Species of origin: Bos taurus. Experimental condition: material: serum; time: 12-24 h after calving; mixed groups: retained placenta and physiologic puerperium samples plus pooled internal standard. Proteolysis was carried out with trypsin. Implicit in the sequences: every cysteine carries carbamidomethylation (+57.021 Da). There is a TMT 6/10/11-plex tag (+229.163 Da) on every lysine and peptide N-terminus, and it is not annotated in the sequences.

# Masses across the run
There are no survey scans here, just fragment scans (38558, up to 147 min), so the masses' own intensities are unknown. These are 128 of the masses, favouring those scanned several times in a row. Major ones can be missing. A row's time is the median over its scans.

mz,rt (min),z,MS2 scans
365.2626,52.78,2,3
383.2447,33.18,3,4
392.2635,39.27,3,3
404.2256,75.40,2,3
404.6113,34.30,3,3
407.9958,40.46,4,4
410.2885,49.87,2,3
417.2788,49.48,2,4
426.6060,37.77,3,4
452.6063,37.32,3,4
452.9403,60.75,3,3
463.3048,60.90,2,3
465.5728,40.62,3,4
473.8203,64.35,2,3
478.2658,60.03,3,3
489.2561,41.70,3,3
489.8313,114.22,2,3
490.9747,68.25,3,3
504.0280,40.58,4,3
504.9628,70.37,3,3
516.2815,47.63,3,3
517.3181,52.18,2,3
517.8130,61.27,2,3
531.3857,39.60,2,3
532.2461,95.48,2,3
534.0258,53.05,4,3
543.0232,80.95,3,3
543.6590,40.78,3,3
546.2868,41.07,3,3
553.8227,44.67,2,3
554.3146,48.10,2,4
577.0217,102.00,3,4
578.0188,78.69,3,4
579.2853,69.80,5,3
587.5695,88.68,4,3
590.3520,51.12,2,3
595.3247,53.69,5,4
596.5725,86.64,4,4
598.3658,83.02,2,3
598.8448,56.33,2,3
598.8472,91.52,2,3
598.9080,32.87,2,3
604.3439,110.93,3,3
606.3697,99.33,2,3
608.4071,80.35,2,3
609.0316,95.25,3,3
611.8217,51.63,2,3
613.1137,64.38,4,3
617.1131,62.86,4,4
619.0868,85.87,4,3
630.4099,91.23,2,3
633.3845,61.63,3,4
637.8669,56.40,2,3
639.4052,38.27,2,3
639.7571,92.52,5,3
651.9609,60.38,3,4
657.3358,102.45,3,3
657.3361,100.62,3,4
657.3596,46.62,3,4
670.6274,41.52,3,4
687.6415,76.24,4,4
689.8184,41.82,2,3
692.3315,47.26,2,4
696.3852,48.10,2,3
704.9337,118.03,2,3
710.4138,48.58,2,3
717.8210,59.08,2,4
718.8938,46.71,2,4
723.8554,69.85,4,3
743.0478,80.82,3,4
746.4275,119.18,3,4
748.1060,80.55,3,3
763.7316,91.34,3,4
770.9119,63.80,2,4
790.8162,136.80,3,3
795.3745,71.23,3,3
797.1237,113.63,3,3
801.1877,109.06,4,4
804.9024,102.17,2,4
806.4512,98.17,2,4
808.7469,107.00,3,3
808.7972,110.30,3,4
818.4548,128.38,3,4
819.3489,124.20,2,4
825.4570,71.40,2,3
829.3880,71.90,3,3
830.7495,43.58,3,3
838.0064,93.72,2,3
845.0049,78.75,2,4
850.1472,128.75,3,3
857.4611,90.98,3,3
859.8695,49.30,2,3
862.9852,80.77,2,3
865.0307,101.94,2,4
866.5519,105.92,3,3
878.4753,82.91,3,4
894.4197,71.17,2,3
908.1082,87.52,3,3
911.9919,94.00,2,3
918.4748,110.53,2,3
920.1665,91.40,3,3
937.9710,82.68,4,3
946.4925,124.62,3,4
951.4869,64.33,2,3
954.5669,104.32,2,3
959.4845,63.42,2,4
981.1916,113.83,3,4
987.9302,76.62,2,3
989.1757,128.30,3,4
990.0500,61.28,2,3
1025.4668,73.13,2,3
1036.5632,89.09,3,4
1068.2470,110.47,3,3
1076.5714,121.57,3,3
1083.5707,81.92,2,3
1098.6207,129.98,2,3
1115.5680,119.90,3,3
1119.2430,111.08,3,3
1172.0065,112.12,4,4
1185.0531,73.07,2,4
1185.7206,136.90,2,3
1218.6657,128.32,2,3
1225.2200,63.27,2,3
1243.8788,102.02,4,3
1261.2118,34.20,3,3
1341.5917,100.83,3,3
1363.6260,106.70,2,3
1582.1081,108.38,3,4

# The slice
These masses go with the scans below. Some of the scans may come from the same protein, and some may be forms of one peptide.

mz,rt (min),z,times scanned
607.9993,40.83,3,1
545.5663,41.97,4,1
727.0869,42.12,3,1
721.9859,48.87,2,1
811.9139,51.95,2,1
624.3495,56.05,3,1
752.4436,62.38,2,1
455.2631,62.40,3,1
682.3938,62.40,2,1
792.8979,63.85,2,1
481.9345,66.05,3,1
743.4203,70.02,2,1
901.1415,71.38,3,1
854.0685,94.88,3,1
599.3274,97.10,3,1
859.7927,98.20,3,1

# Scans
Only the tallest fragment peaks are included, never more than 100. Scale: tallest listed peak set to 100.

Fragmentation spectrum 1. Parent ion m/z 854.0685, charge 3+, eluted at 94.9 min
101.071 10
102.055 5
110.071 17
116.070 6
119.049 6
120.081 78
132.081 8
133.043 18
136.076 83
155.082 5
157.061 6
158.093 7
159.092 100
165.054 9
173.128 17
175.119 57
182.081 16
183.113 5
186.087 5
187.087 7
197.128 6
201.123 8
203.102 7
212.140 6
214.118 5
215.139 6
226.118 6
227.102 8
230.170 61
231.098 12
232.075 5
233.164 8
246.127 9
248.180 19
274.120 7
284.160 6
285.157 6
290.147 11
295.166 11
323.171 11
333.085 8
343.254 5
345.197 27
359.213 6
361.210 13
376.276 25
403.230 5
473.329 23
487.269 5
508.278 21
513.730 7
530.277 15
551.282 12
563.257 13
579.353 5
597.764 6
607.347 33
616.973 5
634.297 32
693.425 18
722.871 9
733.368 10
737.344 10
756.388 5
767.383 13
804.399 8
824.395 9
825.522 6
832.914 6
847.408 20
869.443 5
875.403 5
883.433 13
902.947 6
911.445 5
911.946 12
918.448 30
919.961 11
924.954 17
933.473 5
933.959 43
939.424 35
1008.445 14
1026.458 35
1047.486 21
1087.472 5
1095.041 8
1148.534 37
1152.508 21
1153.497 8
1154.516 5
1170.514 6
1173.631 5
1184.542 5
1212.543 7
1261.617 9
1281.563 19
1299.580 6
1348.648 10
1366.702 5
Best candidate: MFVCGDSWSITEANVACIDR - secure, 99%
Source protein: Complement factor I (CFI, A0A3Q1MIF4)
Fragment ions: 175.119 [y1]; 290.147 [y2]; 403.230 [y3]; 563.257 [y4]; 634.297 [y5]; 733.368 [y6]; 847.408 [y7]; 918.448 [y8]; 1047.486 [y9]; 1148.534 [y10]; 1261.617 [y11]; 1348.648 [y12]; 361.210 [b1]; 508.278 [b2]; 607.347 [b3]; 767.383 [b4]; 824.395 [b5]; 939.424 [b6]; 1026.458 [b7]; 1212.543 [b8]; 1299.580 [b9]; 158.093 [y1-NH3]; 1008.445 [b7-H2O]; 1281.563 [b9-H2O]; 579.353 [a3]; 1184.542 [a8]; 173.128 [int(SI-CO)]; 183.113 [int(SI-H2O)]; 186.087 [int(AN)]; 197.128 [int(IT-H2O)]; 201.123 [int(SI)]; 203.102 [int(TE-CO)]; 214.118 [int(NV)]; 215.139 [int(IT)]; 231.098 [int(TE)]; 232.075 [int(AC)]; 274.120 [int(SW)]; 285.157 [int(ANV)]; 333.085 [int(CGD)]; 102.055 [imm. E]; 120.081 [imm. F]; 133.043 [imm. C(cam)]; 159.092 [imm. W]; 230.170 [cleaved tag]

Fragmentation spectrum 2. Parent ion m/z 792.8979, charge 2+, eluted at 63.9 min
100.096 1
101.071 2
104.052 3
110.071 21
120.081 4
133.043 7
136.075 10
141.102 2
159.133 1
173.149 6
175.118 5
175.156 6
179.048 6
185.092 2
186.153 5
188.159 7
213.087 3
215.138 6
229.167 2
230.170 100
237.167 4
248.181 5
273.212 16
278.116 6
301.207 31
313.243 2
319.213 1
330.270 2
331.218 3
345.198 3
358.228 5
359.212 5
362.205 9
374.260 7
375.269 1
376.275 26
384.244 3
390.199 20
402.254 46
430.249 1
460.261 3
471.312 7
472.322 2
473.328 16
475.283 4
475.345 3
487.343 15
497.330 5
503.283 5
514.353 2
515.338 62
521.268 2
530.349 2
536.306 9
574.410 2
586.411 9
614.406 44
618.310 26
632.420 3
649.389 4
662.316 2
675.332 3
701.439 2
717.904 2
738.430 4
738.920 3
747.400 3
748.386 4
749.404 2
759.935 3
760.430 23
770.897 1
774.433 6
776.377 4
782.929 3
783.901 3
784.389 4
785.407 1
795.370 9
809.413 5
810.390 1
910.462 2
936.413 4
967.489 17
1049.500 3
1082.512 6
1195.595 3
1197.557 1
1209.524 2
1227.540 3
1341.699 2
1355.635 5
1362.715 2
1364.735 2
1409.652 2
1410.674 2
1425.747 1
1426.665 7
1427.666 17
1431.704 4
Best candidate: CIDGTCLCK - secure, 99%
Source protein: Complement factor I (CFI, A0A3Q1MIF4)
Fragment ions: 376.275 [y1]; 536.306 [y2]; 649.389 [y3]; 809.413 [y4]; 910.462 [y5]; 967.489 [y6]; 1082.512 [y7]; 1195.595 [y8]; 390.199 [b1]; 503.283 [b2]; 618.310 [b3]; 675.332 [b4]; 776.377 [b5]; 936.413 [b6]; 1049.500 [b7]; 1209.524 [b8]; 362.205 [a1]; 748.386 [a5]; 783.901 [p-H2O^2]; 784.389 [p-NH3^2]; 133.043 [imm. C(cam)]; 230.170 [cleaved tag]

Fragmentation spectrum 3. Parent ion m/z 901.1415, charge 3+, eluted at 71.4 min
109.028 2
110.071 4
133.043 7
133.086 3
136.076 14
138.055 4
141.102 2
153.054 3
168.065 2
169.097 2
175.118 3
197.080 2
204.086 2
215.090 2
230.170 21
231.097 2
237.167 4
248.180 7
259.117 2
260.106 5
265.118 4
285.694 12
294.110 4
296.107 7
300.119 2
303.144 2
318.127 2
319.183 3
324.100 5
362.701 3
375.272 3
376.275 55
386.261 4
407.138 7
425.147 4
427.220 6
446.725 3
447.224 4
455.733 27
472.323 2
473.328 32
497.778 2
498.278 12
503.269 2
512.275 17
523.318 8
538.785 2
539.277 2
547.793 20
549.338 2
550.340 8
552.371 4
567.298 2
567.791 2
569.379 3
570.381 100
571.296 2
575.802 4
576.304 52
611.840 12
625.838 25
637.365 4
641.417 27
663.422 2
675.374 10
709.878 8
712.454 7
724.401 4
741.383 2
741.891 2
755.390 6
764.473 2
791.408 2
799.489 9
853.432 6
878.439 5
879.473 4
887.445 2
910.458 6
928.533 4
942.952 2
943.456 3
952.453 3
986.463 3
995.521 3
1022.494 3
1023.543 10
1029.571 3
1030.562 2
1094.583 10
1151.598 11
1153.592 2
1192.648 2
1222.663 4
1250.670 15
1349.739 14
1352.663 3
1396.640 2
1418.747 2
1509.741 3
Best candidate: GVHNSEGLAGVVCYTESAAPPK - secure, 99%
Source protein: Complement factor I (CFI, A0A3Q1MIF4)
Fragment ions: 376.275 [y1]; 473.328 [y2]; 237.167 [y2^2]; 570.381 [y3]; 285.694 [y3^2]; 641.417 [y4]; 712.454 [y5]; 799.489 [y6]; 928.533 [y7]; 1029.571 [y8]; 1192.648 [y9]; 1352.663 [y10]; 386.261 [b2]; 523.318 [b3]; 637.365 [b4]; 319.183 [b4^2]; 724.401 [b5]; 362.701 [b5^2]; 853.432 [b6]; 427.220 [b6^2]; 910.458 [b7]; 455.733 [b7^2]; 1023.543 [b8]; 512.275 [b8^2]; 1094.583 [b9]; 547.793 [b9^2]; 1151.598 [b10]; 576.304 [b10^2]; 1250.670 [b11]; 625.838 [b11^2]; 1349.739 [b12]; 675.374 [b12^2]; 755.390 [b13^2]; 887.445 [b15^2]; 552.371 [y3-H2O]; 446.725 [b7-H2O^2]; 447.224 [b7-NH3^2]; 503.269 [b8-H2O^2]; 538.785 [b9-H2O^2]; 539.277 [b9-NH3^2]; 567.298 [b10-H2O^2]; 567.791 [b10-NH3^2]; 878.439 [b15-H2O^2]; 942.952 [b16-H2O^2]; 943.456 [b16-NH3^2]; 986.463 [b17-H2O^2]; 1022.494 [b18-NH3^2]; 141.102 [int(AP-CO)]; 169.097 [int(AP)]; 231.097 [int(TE)]; 260.106 [int(VC)]; 265.118 [int(YT)]; 296.107 [int(CY-CO)]; 300.119 [int(TES-H2O)]; 318.127 [int(TES)]; 324.100 [int(CY)]; 407.138 [int(CYT-H2O)]; 425.147 [int(CYT)]; 110.071 [imm. H]; 133.043 [imm. C(cam)]; 136.076 [imm. Y]; 230.170 [cleaved tag]

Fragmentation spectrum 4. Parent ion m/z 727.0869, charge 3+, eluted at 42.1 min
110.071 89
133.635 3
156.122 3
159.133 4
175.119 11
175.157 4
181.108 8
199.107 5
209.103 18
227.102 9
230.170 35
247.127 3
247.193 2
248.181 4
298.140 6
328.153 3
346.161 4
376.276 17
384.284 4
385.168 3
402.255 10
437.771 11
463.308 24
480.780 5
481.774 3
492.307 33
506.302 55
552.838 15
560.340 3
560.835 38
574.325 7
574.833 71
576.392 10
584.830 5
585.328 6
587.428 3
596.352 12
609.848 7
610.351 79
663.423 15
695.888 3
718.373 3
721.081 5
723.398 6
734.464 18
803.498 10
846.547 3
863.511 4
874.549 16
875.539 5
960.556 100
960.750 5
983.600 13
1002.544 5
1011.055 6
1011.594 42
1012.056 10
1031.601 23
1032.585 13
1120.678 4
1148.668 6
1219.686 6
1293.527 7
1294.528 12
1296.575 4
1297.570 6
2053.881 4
Best candidate: KSEAHHAPEASLSK - secure, 99%
Source protein: Complement factor I (CFI, A0A3Q1MIF4)
Fragment ions: 376.276 [y1]; 463.308 [y2]; 576.392 [y3]; 663.423 [y4]; 734.464 [y5]; 863.511 [y6]; 960.556 [y7]; 480.780 [y7^2]; 1031.601 [y8]; 584.830 [y9^2]; 587.428 [b1]; 803.498 [b3]; 402.255 [b3^2]; 874.549 [b4]; 437.771 [b4^2]; 1011.594 [b5]; 506.302 [b5^2]; 1148.668 [b6]; 574.833 [b6^2]; 1219.686 [b7]; 610.351 [b7^2]; 723.398 [b9^2]; 846.547 [a4]; 983.600 [a5]; 721.081 [p-H2O^3]; 181.108 [int(AH-CO)]; 199.107 [int(PE-CO)]; 209.103 [int(AH)]; 227.102 [int(PE)]; 298.140 [int(APE)]; 346.161 [int(AHH)]; 385.168 [int(PEAS)]; 110.071 [imm. H]; 230.170 [cleaved tag]; 585.328 [y9^2 13C]

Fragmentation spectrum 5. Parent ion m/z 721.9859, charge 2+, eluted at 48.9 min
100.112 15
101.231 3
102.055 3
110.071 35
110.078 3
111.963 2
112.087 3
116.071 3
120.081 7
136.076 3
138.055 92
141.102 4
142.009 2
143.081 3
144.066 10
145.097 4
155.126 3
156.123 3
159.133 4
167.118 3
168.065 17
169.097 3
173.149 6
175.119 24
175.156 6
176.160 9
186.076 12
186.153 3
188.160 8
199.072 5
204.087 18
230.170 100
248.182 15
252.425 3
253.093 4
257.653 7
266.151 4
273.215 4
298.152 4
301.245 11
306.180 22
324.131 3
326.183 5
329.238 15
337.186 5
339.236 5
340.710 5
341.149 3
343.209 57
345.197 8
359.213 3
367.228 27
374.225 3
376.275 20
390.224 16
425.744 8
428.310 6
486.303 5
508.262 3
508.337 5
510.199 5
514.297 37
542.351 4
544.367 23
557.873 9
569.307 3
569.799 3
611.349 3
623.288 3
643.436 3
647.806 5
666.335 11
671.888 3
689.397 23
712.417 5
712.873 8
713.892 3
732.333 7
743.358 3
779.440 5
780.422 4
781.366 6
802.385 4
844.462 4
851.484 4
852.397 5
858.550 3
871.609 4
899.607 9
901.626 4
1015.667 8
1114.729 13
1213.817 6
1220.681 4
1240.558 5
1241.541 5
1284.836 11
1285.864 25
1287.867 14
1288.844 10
Best candidate: VVGGKPAK - probable, 90%
Source protein: Complement factor I (CFI, A0A3Q1MIF4)
Fragment ions: 376.275 [y1]; 544.367 [y3]; 901.626 [y4]; 1015.667 [y6]; 508.337 [y6^2]; 1114.729 [y7]; 557.873 [y7^2]; 329.238 [b1]; 428.310 [b2]; 542.351 [b4]; 899.607 [b5]; 301.245 [a1]; 871.609 [a5]; 230.170 [cleaved tag]

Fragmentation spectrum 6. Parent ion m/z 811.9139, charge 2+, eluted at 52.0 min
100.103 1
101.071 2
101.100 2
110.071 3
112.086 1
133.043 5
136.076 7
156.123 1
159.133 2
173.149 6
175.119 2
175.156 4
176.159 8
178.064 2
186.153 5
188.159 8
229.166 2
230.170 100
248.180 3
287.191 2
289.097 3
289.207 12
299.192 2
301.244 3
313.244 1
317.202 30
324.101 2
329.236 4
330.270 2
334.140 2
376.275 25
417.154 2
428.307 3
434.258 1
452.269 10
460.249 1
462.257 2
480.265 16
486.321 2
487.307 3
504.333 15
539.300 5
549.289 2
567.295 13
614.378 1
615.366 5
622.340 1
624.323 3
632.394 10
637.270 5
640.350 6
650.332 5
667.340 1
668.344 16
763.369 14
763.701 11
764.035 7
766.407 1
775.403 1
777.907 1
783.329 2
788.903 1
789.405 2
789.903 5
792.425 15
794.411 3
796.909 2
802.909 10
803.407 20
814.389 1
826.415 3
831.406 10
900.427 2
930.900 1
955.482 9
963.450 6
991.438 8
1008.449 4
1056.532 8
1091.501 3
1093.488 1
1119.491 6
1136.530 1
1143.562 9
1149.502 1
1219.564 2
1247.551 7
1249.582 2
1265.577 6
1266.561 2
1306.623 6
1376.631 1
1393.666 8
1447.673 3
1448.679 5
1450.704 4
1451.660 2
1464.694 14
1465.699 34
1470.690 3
Best candidate: SYSTYCQQK - secure, 99%
Source protein: Complement factor I (CFI, A0A3Q1MIF4)
Fragment ions: 376.275 [y1]; 504.333 [y2]; 632.394 [y3]; 792.425 [y4]; 955.482 [y5]; 1056.532 [y6]; 1143.562 [y7]; 1306.623 [y8]; 317.202 [b1]; 480.265 [b2]; 567.295 [b3]; 668.344 [b4]; 831.406 [b5]; 991.438 [b6]; 1119.491 [b7]; 1247.551 [b8]; 486.321 [y2-H2O]; 487.307 [y2-NH3]; 614.378 [y3-H2O]; 615.366 [y3-NH3]; 462.257 [b2-H2O]; 549.289 [b3-H2O]; 650.332 [b4-H2O]; 289.207 [a1]; 452.269 [a2]; 539.300 [a3]; 640.350 [a4]; 1091.501 [a7]; 1219.564 [a8]; 802.909 [p-H2O^2]; 803.407 [p-NH3^2]; 289.097 [int(CQ)]; 324.101 [int(YC)]; 417.154 [int(CQQ)]; 101.071 [imm. Q]; 133.043 [imm. C(cam)]; 136.076 [imm. Y]; 230.170 [cleaved tag]

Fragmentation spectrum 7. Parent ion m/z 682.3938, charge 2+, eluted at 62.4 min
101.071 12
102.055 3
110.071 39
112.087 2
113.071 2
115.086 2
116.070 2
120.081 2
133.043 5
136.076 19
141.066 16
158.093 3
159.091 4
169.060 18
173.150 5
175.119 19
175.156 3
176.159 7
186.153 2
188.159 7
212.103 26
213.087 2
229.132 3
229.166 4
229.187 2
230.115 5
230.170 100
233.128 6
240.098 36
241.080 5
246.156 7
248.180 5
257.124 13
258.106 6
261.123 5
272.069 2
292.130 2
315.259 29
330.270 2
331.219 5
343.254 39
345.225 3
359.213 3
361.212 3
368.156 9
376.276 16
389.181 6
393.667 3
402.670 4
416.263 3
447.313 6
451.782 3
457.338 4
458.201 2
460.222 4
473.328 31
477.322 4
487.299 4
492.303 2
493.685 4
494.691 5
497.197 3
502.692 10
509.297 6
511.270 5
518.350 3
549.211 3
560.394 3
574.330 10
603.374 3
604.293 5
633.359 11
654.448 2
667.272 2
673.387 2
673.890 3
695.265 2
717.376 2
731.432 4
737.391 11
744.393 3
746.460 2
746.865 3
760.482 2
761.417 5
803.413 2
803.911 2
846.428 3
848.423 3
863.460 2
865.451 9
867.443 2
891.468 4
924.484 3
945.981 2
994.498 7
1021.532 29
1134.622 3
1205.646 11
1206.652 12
Best candidate: LPYQCPK - secure, 99%
Source protein: Complement factor I (CFI, A0A3Q1MIF4)
Fragment ions: 376.276 [y1]; 473.328 [y2]; 633.359 [y3]; 761.417 [y4]; 924.484 [y5]; 1021.532 [y6]; 511.270 [y6^2]; 343.254 [b1]; 603.374 [b3]; 731.432 [b4]; 891.468 [b5]; 744.393 [y4-NH3]; 315.259 [a1]; 863.460 [a5]; 673.387 [p-H2O^2]; 389.181 [int(PYQ)]; 549.211 [int(PYQC)]; 101.071 [imm. Q]; 133.043 [imm. C(cam)]; 136.076 [imm. Y]; 230.170 [cleaved tag]; 673.890 [p-H2O^2 13C]

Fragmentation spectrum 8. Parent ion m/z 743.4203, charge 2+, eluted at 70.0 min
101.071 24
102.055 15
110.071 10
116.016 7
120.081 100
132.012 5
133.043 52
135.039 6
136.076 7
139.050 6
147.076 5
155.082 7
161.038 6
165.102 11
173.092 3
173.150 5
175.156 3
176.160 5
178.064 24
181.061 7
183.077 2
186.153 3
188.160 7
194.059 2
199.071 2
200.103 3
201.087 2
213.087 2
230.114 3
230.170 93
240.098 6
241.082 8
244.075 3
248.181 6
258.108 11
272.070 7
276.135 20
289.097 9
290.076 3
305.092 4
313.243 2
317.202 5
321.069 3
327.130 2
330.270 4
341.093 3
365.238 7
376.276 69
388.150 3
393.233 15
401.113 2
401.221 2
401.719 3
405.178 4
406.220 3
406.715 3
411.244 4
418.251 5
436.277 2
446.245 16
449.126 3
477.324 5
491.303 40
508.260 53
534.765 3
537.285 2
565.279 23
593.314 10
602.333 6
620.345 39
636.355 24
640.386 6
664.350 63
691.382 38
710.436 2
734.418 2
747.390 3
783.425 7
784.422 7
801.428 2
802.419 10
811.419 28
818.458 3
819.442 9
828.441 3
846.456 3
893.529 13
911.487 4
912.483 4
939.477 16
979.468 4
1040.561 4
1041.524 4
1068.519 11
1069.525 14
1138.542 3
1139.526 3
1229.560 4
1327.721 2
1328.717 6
Best candidate: SEFPGVYTK - secure, 99%
Source protein: Complement factor I (CFI, A0A3Q1MIF4)
Fragment ions: 376.276 [y1]; 477.324 [y2]; 640.386 [y3]; 893.529 [y6]; 317.202 [b1]; 446.245 [b2]; 593.314 [b3]; 747.390 [b5]; 846.456 [b6]; 828.441 [b6-H2O]; 418.251 [a2]; 818.458 [a6]; 734.418 [p-H2O^2]; 401.221 [int(FPGV)]; 102.055 [imm. E]; 120.081 [imm. F]; 136.076 [imm. Y]; 230.170 [cleaved tag]

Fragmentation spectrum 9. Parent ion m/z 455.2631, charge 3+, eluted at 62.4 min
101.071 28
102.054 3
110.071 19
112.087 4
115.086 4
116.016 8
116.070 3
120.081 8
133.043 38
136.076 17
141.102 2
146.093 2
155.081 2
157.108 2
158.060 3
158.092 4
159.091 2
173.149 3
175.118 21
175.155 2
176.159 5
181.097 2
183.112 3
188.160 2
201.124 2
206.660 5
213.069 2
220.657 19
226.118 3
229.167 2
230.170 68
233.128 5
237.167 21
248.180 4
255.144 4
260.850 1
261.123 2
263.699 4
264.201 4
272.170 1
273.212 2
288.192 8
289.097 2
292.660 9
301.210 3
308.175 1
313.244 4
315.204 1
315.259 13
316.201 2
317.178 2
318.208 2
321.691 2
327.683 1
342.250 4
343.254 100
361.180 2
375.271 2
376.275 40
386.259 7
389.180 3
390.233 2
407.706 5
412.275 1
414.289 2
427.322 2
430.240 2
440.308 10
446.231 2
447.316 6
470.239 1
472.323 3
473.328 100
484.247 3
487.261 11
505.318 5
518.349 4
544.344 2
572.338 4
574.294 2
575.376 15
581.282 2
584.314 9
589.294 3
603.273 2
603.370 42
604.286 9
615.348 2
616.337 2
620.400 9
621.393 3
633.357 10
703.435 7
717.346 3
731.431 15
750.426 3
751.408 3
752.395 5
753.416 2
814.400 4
The same neutral mass as scan 7, in a different charge state and at about the same time. Shared peaks include that scan's b1, b3, b4, y1, y2 and y3.
Best candidate: LPYQCPK - secure, 99%
Source protein: Complement factor I (CFI, A0A3Q1MIF4)
Fragment ions: 376.275 [y1]; 473.328 [y2]; 237.167 [y2^2]; 633.357 [y3]; 343.254 [b1]; 440.308 [b2]; 603.370 [b3]; 731.431 [b4]; 615.348 [y3-H2O]; 616.337 [y3-NH3]; 315.259 [a1]; 575.376 [a3]; 703.435 [a4]; 233.128 [int(PY-CO)]; 261.123 [int(PY)]; 289.097 [int(QC)]; 389.180 [int(PYQ)]; 101.071 [imm. Q]; 133.043 [imm. C(cam)]; 136.076 [imm. Y]; 230.170 [cleaved tag]

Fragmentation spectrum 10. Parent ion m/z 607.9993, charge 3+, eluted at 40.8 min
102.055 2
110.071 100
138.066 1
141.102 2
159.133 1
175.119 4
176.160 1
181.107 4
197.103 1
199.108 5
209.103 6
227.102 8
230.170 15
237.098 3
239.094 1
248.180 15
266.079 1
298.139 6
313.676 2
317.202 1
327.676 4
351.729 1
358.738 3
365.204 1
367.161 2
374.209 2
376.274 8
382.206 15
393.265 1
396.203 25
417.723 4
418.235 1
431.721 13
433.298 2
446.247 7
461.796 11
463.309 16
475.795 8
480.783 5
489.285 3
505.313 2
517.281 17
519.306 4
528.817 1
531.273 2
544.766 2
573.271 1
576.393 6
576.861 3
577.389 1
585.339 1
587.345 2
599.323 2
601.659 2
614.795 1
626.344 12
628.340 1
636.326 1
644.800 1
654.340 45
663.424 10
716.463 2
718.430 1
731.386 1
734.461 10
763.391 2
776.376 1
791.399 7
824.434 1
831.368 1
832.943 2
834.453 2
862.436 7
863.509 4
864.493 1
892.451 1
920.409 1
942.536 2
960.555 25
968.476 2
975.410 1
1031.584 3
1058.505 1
Against scan 4, this peptide measures about 357.26 Da lighter. The peaks in common include scan 4's y2, y3, y4, y5, y6, y7, y7^2 and y8. Shifted by that mass, divided by the ion's charge: scan 4's b3 to 446.247 (b2 here), b4 to 517.281 (b3 here), b5 to 654.340 (b4 here), b5^2 to 327.676 (b4^2 here), b6 to 791.399 (b5 here).
Best candidate: SEAHHAPEASLSK - secure, 99%
Source protein: Complement factor I (CFI, A0A3Q1MIF4)
Fragment ions: 376.274 [y1]; 463.309 [y2]; 576.393 [y3]; 663.424 [y4]; 734.461 [y5]; 863.509 [y6]; 960.555 [y7]; 480.783 [y7^2]; 1031.584 [y8]; 317.202 [b1]; 446.247 [b2]; 517.281 [b3]; 654.340 [b4]; 327.676 [b4^2]; 791.399 [b5]; 396.203 [b5^2]; 862.436 [b6]; 431.721 [b6^2]; 544.766 [b8^2]; 636.326 [b4-H2O]; 614.795 [b10-H2O^2]; 489.285 [a3]; 626.344 [a4]; 181.107 [int(AH-CO)]; 199.108 [int(PE-CO)]; 209.103 [int(AH)]; 227.102 [int(PE)]; 298.139 [int(APE)]; 102.055 [imm. E]; 110.071 [imm. H]; 230.170 [cleaved tag]

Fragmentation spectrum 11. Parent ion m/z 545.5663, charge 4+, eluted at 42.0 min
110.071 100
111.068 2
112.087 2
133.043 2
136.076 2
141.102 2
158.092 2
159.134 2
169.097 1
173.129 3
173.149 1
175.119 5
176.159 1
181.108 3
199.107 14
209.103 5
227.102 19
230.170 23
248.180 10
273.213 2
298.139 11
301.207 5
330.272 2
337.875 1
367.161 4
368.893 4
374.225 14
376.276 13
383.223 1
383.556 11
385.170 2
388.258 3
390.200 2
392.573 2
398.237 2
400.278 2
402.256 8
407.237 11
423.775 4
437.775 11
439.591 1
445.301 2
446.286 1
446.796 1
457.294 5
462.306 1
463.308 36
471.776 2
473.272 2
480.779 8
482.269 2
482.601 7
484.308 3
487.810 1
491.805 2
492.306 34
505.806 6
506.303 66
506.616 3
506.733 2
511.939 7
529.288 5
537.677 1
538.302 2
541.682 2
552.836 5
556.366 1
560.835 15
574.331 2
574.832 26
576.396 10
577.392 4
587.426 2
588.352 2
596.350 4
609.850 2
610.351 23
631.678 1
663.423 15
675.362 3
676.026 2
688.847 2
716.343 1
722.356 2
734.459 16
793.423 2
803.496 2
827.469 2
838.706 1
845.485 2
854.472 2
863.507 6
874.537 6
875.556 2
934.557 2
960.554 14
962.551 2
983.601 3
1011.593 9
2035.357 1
Same neutral mass as scan 4, at another charge and at about the same time. Recurring here: that scan's y1, y2, y3, y4, y5, y6, y7 and y7^2.
Best candidate: KSEAHHAPEASLSK - secure, 99%
Source protein: Complement factor I (CFI, A0A3Q1MIF4)
Fragment ions: 376.276 [y1]; 463.308 [y2]; 576.396 [y3]; 663.423 [y4]; 734.459 [y5]; 863.507 [y6]; 960.554 [y7]; 480.779 [y7^2]; 587.426 [b1]; 803.496 [b3]; 402.256 [b3^2]; 874.537 [b4]; 437.775 [b4^2]; 1011.593 [b5]; 506.303 [b5^2]; 337.875 [b5^3]; 574.832 [b6^2]; 383.556 [b6^3]; 610.351 [b7^2]; 407.237 [b7^3]; 439.591 [b8^3]; 482.601 [b9^3]; 445.301 [y2-H2O]; 446.286 [y2-NH3]; 845.485 [y6-H2O]; 471.776 [y7-H2O^2]; 793.423 [b11-H2O^2]; 983.601 [a5]; 141.102 [int(AP-CO)]; 169.097 [int(AP)]; 181.108 [int(AH-CO)]; 199.107 [int(PE-CO)]; 209.103 [int(AH)]; 227.102 [int(PE)]; 298.139 [int(APE)]; 385.170 [int(PEAS)]; 110.071 [imm. H]; 230.170 [cleaved tag]

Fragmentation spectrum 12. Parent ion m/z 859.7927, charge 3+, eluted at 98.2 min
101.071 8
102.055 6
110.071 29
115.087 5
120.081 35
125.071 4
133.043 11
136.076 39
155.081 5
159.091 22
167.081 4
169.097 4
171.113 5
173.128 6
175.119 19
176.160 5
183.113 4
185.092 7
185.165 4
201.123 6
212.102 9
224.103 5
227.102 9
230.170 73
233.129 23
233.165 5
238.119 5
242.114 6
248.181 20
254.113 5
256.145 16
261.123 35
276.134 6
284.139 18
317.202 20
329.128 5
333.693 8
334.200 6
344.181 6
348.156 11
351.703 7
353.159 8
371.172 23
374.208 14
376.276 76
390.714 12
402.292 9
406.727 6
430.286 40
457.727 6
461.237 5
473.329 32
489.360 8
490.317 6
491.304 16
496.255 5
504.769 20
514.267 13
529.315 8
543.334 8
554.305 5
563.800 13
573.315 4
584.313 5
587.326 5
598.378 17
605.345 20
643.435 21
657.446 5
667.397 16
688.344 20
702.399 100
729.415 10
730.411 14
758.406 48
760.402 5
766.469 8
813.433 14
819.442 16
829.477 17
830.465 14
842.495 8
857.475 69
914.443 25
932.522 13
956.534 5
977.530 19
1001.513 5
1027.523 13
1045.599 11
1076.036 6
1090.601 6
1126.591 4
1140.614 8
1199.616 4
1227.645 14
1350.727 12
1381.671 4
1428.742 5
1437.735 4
Best candidate: SIPACVPWSPYLFQPNDK - secure, 99%
Source protein: Complement factor I (CFI, A0A3Q1MIF4)
Fragment ions: 376.276 [y1]; 491.304 [y2]; 605.345 [y3]; 702.399 [y4]; 351.703 [y4^2]; 830.465 [y5]; 977.530 [y6]; 1090.601 [y7]; 1350.727 [y9]; 317.202 [b1]; 430.286 [b2]; 598.378 [b4]; 758.406 [b5]; 857.475 [b6]; 1140.614 [b8]; 1227.645 [b9]; 813.433 [y5-NH3]; 406.727 [y5-H2O^2]; 402.292 [a2]; 730.411 [a5]; 829.477 [a6]; 167.081 [int(SP-H2O)]; 169.097 [int(PA)]; 185.092 [int(SP)]; 212.102 [int(PN)]; 233.129 [int(PY-CO)]; 256.145 [int(PW-CO)]; 261.123 [int(PY)]; 276.134 [int(FQ)]; 284.139 [int(PW)]; 329.128 [int(PAC)]; 348.156 [int(SPY)]; 353.159 [int(PWS-H2O)]; 371.172 [int(PWS)]; 374.208 [int(PYL)]; 461.237 [int(SPYL)]; 101.071 [imm. Q]; 120.081 [imm. F]; 133.043 [imm. C(cam)]; 136.076 [imm. Y]; 159.091 [imm. W]; 230.170 [cleaved tag]

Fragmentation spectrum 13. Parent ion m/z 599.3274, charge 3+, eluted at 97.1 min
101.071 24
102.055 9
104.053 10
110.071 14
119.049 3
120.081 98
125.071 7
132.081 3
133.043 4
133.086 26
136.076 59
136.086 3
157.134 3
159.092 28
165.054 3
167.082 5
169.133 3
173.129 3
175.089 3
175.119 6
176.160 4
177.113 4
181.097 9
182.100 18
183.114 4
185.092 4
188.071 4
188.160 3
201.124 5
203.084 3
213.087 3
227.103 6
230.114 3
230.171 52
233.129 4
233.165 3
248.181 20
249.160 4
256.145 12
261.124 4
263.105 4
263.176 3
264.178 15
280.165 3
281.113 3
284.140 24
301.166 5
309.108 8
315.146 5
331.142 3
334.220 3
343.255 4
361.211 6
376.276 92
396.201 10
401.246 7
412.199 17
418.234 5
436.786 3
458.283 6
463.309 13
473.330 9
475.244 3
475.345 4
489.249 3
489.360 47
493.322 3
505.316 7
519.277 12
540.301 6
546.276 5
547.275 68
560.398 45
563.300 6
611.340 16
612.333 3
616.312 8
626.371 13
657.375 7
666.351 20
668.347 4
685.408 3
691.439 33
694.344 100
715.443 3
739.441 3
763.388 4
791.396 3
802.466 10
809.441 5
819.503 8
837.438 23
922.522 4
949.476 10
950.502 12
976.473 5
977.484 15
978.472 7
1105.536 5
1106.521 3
Best candidate: MGEFPWQMAIK - secure, 99%
Source protein: Complement factor I (CFI, A0A3Q1MIF4)
Fragment ions: 376.276 [y1]; 489.360 [y2]; 560.398 [y3]; 691.439 [y4]; 819.503 [y5]; 361.211 [b1]; 418.234 [b2]; 547.275 [b3]; 694.344 [b4]; 791.396 [b5]; 977.484 [b6]; 1105.536 [b7]; 802.466 [y5-NH3]; 519.277 [a3]; 666.351 [a4]; 949.476 [a6]; 175.089 [int(MA-CO)]; 203.084 [int(MA)]; 256.145 [int(PW-CO)]; 284.140 [int(PW)]; 315.146 [int(WQ)]; 331.142 [int(QMA)]; 412.199 [int(PWQ)]; 101.071 [imm. Q]; 102.055 [imm. E]; 104.053 [imm. M]; 120.081 [imm. F]; 159.092 [imm. W]; 230.171 [cleaved tag]

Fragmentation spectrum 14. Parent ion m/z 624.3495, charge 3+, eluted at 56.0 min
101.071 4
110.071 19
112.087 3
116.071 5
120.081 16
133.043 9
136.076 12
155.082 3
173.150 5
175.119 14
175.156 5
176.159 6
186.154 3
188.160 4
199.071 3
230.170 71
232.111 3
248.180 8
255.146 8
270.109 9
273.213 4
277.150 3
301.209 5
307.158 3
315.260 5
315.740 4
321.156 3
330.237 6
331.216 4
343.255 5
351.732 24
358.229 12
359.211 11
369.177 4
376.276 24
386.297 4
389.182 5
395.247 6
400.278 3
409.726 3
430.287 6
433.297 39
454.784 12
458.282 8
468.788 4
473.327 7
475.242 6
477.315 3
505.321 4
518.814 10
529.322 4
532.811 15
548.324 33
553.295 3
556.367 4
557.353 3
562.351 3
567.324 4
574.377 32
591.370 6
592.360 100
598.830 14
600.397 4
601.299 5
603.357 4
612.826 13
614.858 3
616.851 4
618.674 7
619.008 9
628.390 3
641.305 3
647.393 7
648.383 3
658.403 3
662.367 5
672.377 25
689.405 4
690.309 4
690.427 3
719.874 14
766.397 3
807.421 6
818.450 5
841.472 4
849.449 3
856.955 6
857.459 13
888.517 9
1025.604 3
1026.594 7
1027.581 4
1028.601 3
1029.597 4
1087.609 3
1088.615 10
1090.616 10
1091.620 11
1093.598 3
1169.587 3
Best candidate: KDSFQCVN(+0.98)GK - secure, 99%
Source protein: Complement factor I (CFI, A0A3Q1MIF4)
Fragment ions: 376.276 [y1]; 433.297 [y2]; 548.324 [y3]; 647.393 [y4]; 807.421 [y5]; 1169.587 [y8]; 351.732 [b2^2]; 395.247 [b3^2]; 532.811 [b5^2]; 612.826 [b6^2]; 662.367 [b7^2]; 719.874 [b8^2]; 618.674 [p-NH3^3]; 101.071 [imm. Q]; 120.081 [imm. F]; 133.043 [imm. C(cam)]; 230.170 [cleaved tag]; 619.008 [p-NH3^3 13C]

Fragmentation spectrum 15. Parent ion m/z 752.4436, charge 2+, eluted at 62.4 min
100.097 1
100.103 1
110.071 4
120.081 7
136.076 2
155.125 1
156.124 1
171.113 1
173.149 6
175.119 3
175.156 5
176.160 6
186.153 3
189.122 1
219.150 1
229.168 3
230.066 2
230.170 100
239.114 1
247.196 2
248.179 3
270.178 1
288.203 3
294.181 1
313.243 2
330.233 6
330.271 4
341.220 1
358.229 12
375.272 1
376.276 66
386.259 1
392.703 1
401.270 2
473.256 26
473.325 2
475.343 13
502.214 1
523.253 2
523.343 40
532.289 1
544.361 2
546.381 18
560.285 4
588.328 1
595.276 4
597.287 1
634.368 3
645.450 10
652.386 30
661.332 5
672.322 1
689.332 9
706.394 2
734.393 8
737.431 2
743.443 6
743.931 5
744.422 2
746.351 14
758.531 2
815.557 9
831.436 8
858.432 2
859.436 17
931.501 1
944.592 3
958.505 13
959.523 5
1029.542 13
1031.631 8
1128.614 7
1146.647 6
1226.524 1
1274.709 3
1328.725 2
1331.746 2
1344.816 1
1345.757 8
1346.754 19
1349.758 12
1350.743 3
Best candidate: QDSEGIVAVK - secure, 99%
Source protein: Complement factor I (CFI, A0A3Q1MIF4)
Fragment ions: 376.276 [y1]; 475.343 [y2]; 546.381 [y3]; 645.450 [y4]; 758.531 [y5]; 815.557 [y6]; 944.592 [y7]; 1031.631 [y8]; 1146.647 [y9]; 358.229 [b1]; 473.256 [b2]; 560.285 [b3]; 689.332 [b4]; 746.351 [b5]; 859.436 [b6]; 958.505 [b7]; 1029.542 [b8]; 1128.614 [b9]; 330.233 [a1]; 532.289 [a3]; 661.332 [a4]; 831.436 [a6]; 743.443 [p-H2O^2]; 743.931 [p-NH3^2]; 171.113 [int(GI)]; 341.220 [int(GIVA)]; 230.170 [cleaved tag]

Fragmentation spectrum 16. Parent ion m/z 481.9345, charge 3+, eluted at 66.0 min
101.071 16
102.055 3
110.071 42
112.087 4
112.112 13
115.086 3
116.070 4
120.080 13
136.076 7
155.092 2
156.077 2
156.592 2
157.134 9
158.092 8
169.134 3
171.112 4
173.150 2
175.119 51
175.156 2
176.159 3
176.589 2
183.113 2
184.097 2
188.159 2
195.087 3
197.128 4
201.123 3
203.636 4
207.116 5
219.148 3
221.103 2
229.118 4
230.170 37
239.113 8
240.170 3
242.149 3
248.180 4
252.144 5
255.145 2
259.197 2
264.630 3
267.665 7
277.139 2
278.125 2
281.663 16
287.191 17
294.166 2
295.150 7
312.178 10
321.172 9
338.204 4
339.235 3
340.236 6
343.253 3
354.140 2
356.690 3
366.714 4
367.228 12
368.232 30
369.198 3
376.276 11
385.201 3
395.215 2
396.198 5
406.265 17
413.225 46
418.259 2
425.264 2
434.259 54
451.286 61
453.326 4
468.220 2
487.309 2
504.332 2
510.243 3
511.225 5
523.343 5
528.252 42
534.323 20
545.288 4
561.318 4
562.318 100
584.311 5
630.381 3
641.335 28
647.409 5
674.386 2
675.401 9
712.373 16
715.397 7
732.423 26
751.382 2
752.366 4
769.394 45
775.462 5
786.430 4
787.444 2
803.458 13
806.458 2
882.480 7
Best candidate: GFQLGALDTHR - secure, 99%
Source protein: Complement factor I (CFI, A0A3Q1MIF4)
Fragment ions: 175.119 [y1]; 312.178 [y2]; 156.592 [y2^2]; 413.225 [y3]; 207.116 [y3^2]; 528.252 [y4]; 264.630 [y4^2]; 641.335 [y5]; 321.172 [y5^2]; 712.373 [y6]; 356.690 [y6^2]; 769.394 [y7]; 385.201 [y7^2]; 882.480 [y8]; 287.191 [b1]; 434.259 [b2]; 562.318 [b3]; 675.401 [b4]; 732.423 [b5]; 803.458 [b6]; 158.092 [y1-NH3]; 294.166 [y2-H2O]; 295.150 [y2-NH3]; 395.215 [y3-H2O]; 396.198 [y3-NH3]; 510.243 [y4-H2O]; 511.225 [y4-NH3]; 751.382 [y7-H2O]; 752.366 [y7-NH3]; 545.288 [b3-NH3]; 715.397 [b5-NH3]; 786.430 [b6-NH3]; 259.197 [a1]; 406.265 [a2]; 534.323 [a3]; 647.409 [a4]; 775.462 [a6]; 171.112 [int(LG)]; 201.123 [int(LD-CO)]; 221.103 [int(TH-H2O)]; 229.118 [int(LD)]; 239.113 [int(TH)]; 242.149 [int(QL)]; 354.140 [int(DTH)]; 101.071 [imm. Q]; 110.071 [imm. H]; 112.087 [imm. R-NH3]; 120.080 [imm. F]; 230.170 [cleaved tag]

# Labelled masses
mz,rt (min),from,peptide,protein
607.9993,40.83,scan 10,SEAHHAPEASLSK,CFI
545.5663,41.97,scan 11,KSEAHHAPEASLSK,CFI
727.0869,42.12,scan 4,KSEAHHAPEASLSK,CFI
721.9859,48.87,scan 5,VVGGKPAK,CFI
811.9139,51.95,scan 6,SYSTYCQQK,CFI
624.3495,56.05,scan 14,KDSFQCVN(+0.98)GK,CFI
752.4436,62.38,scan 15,QDSEGIVAVK,CFI
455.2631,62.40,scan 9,LPYQCPK,CFI
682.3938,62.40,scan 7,LPYQCPK,CFI
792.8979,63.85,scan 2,CIDGTCLCK,CFI
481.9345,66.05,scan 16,GFQLGALDTHR,CFI
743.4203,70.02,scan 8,SEFPGVYTK,CFI
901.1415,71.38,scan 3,GVHNSEGLAGVVCYTESAAPPK,CFI
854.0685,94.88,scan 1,MFVCGDSWSITEANVACIDR,CFI
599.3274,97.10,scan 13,MGEFPWQMAIK,CFI
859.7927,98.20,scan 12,SIPACVPWSPYLFQPNDK,CFI

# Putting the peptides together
- Scans 1, 2, 3, 4, 5, 6, 7, 8, 9, 10, 11, 12, 13, 14, 15 and 16: 14 peptides of Complement factor I (CFI, A0A3Q1MIF4). These scans cover residues 33-46, 93-108, 120-128, 160-169, 177-207, 237-268, 376-394, 484-501 and 588-596 of its 618 residues.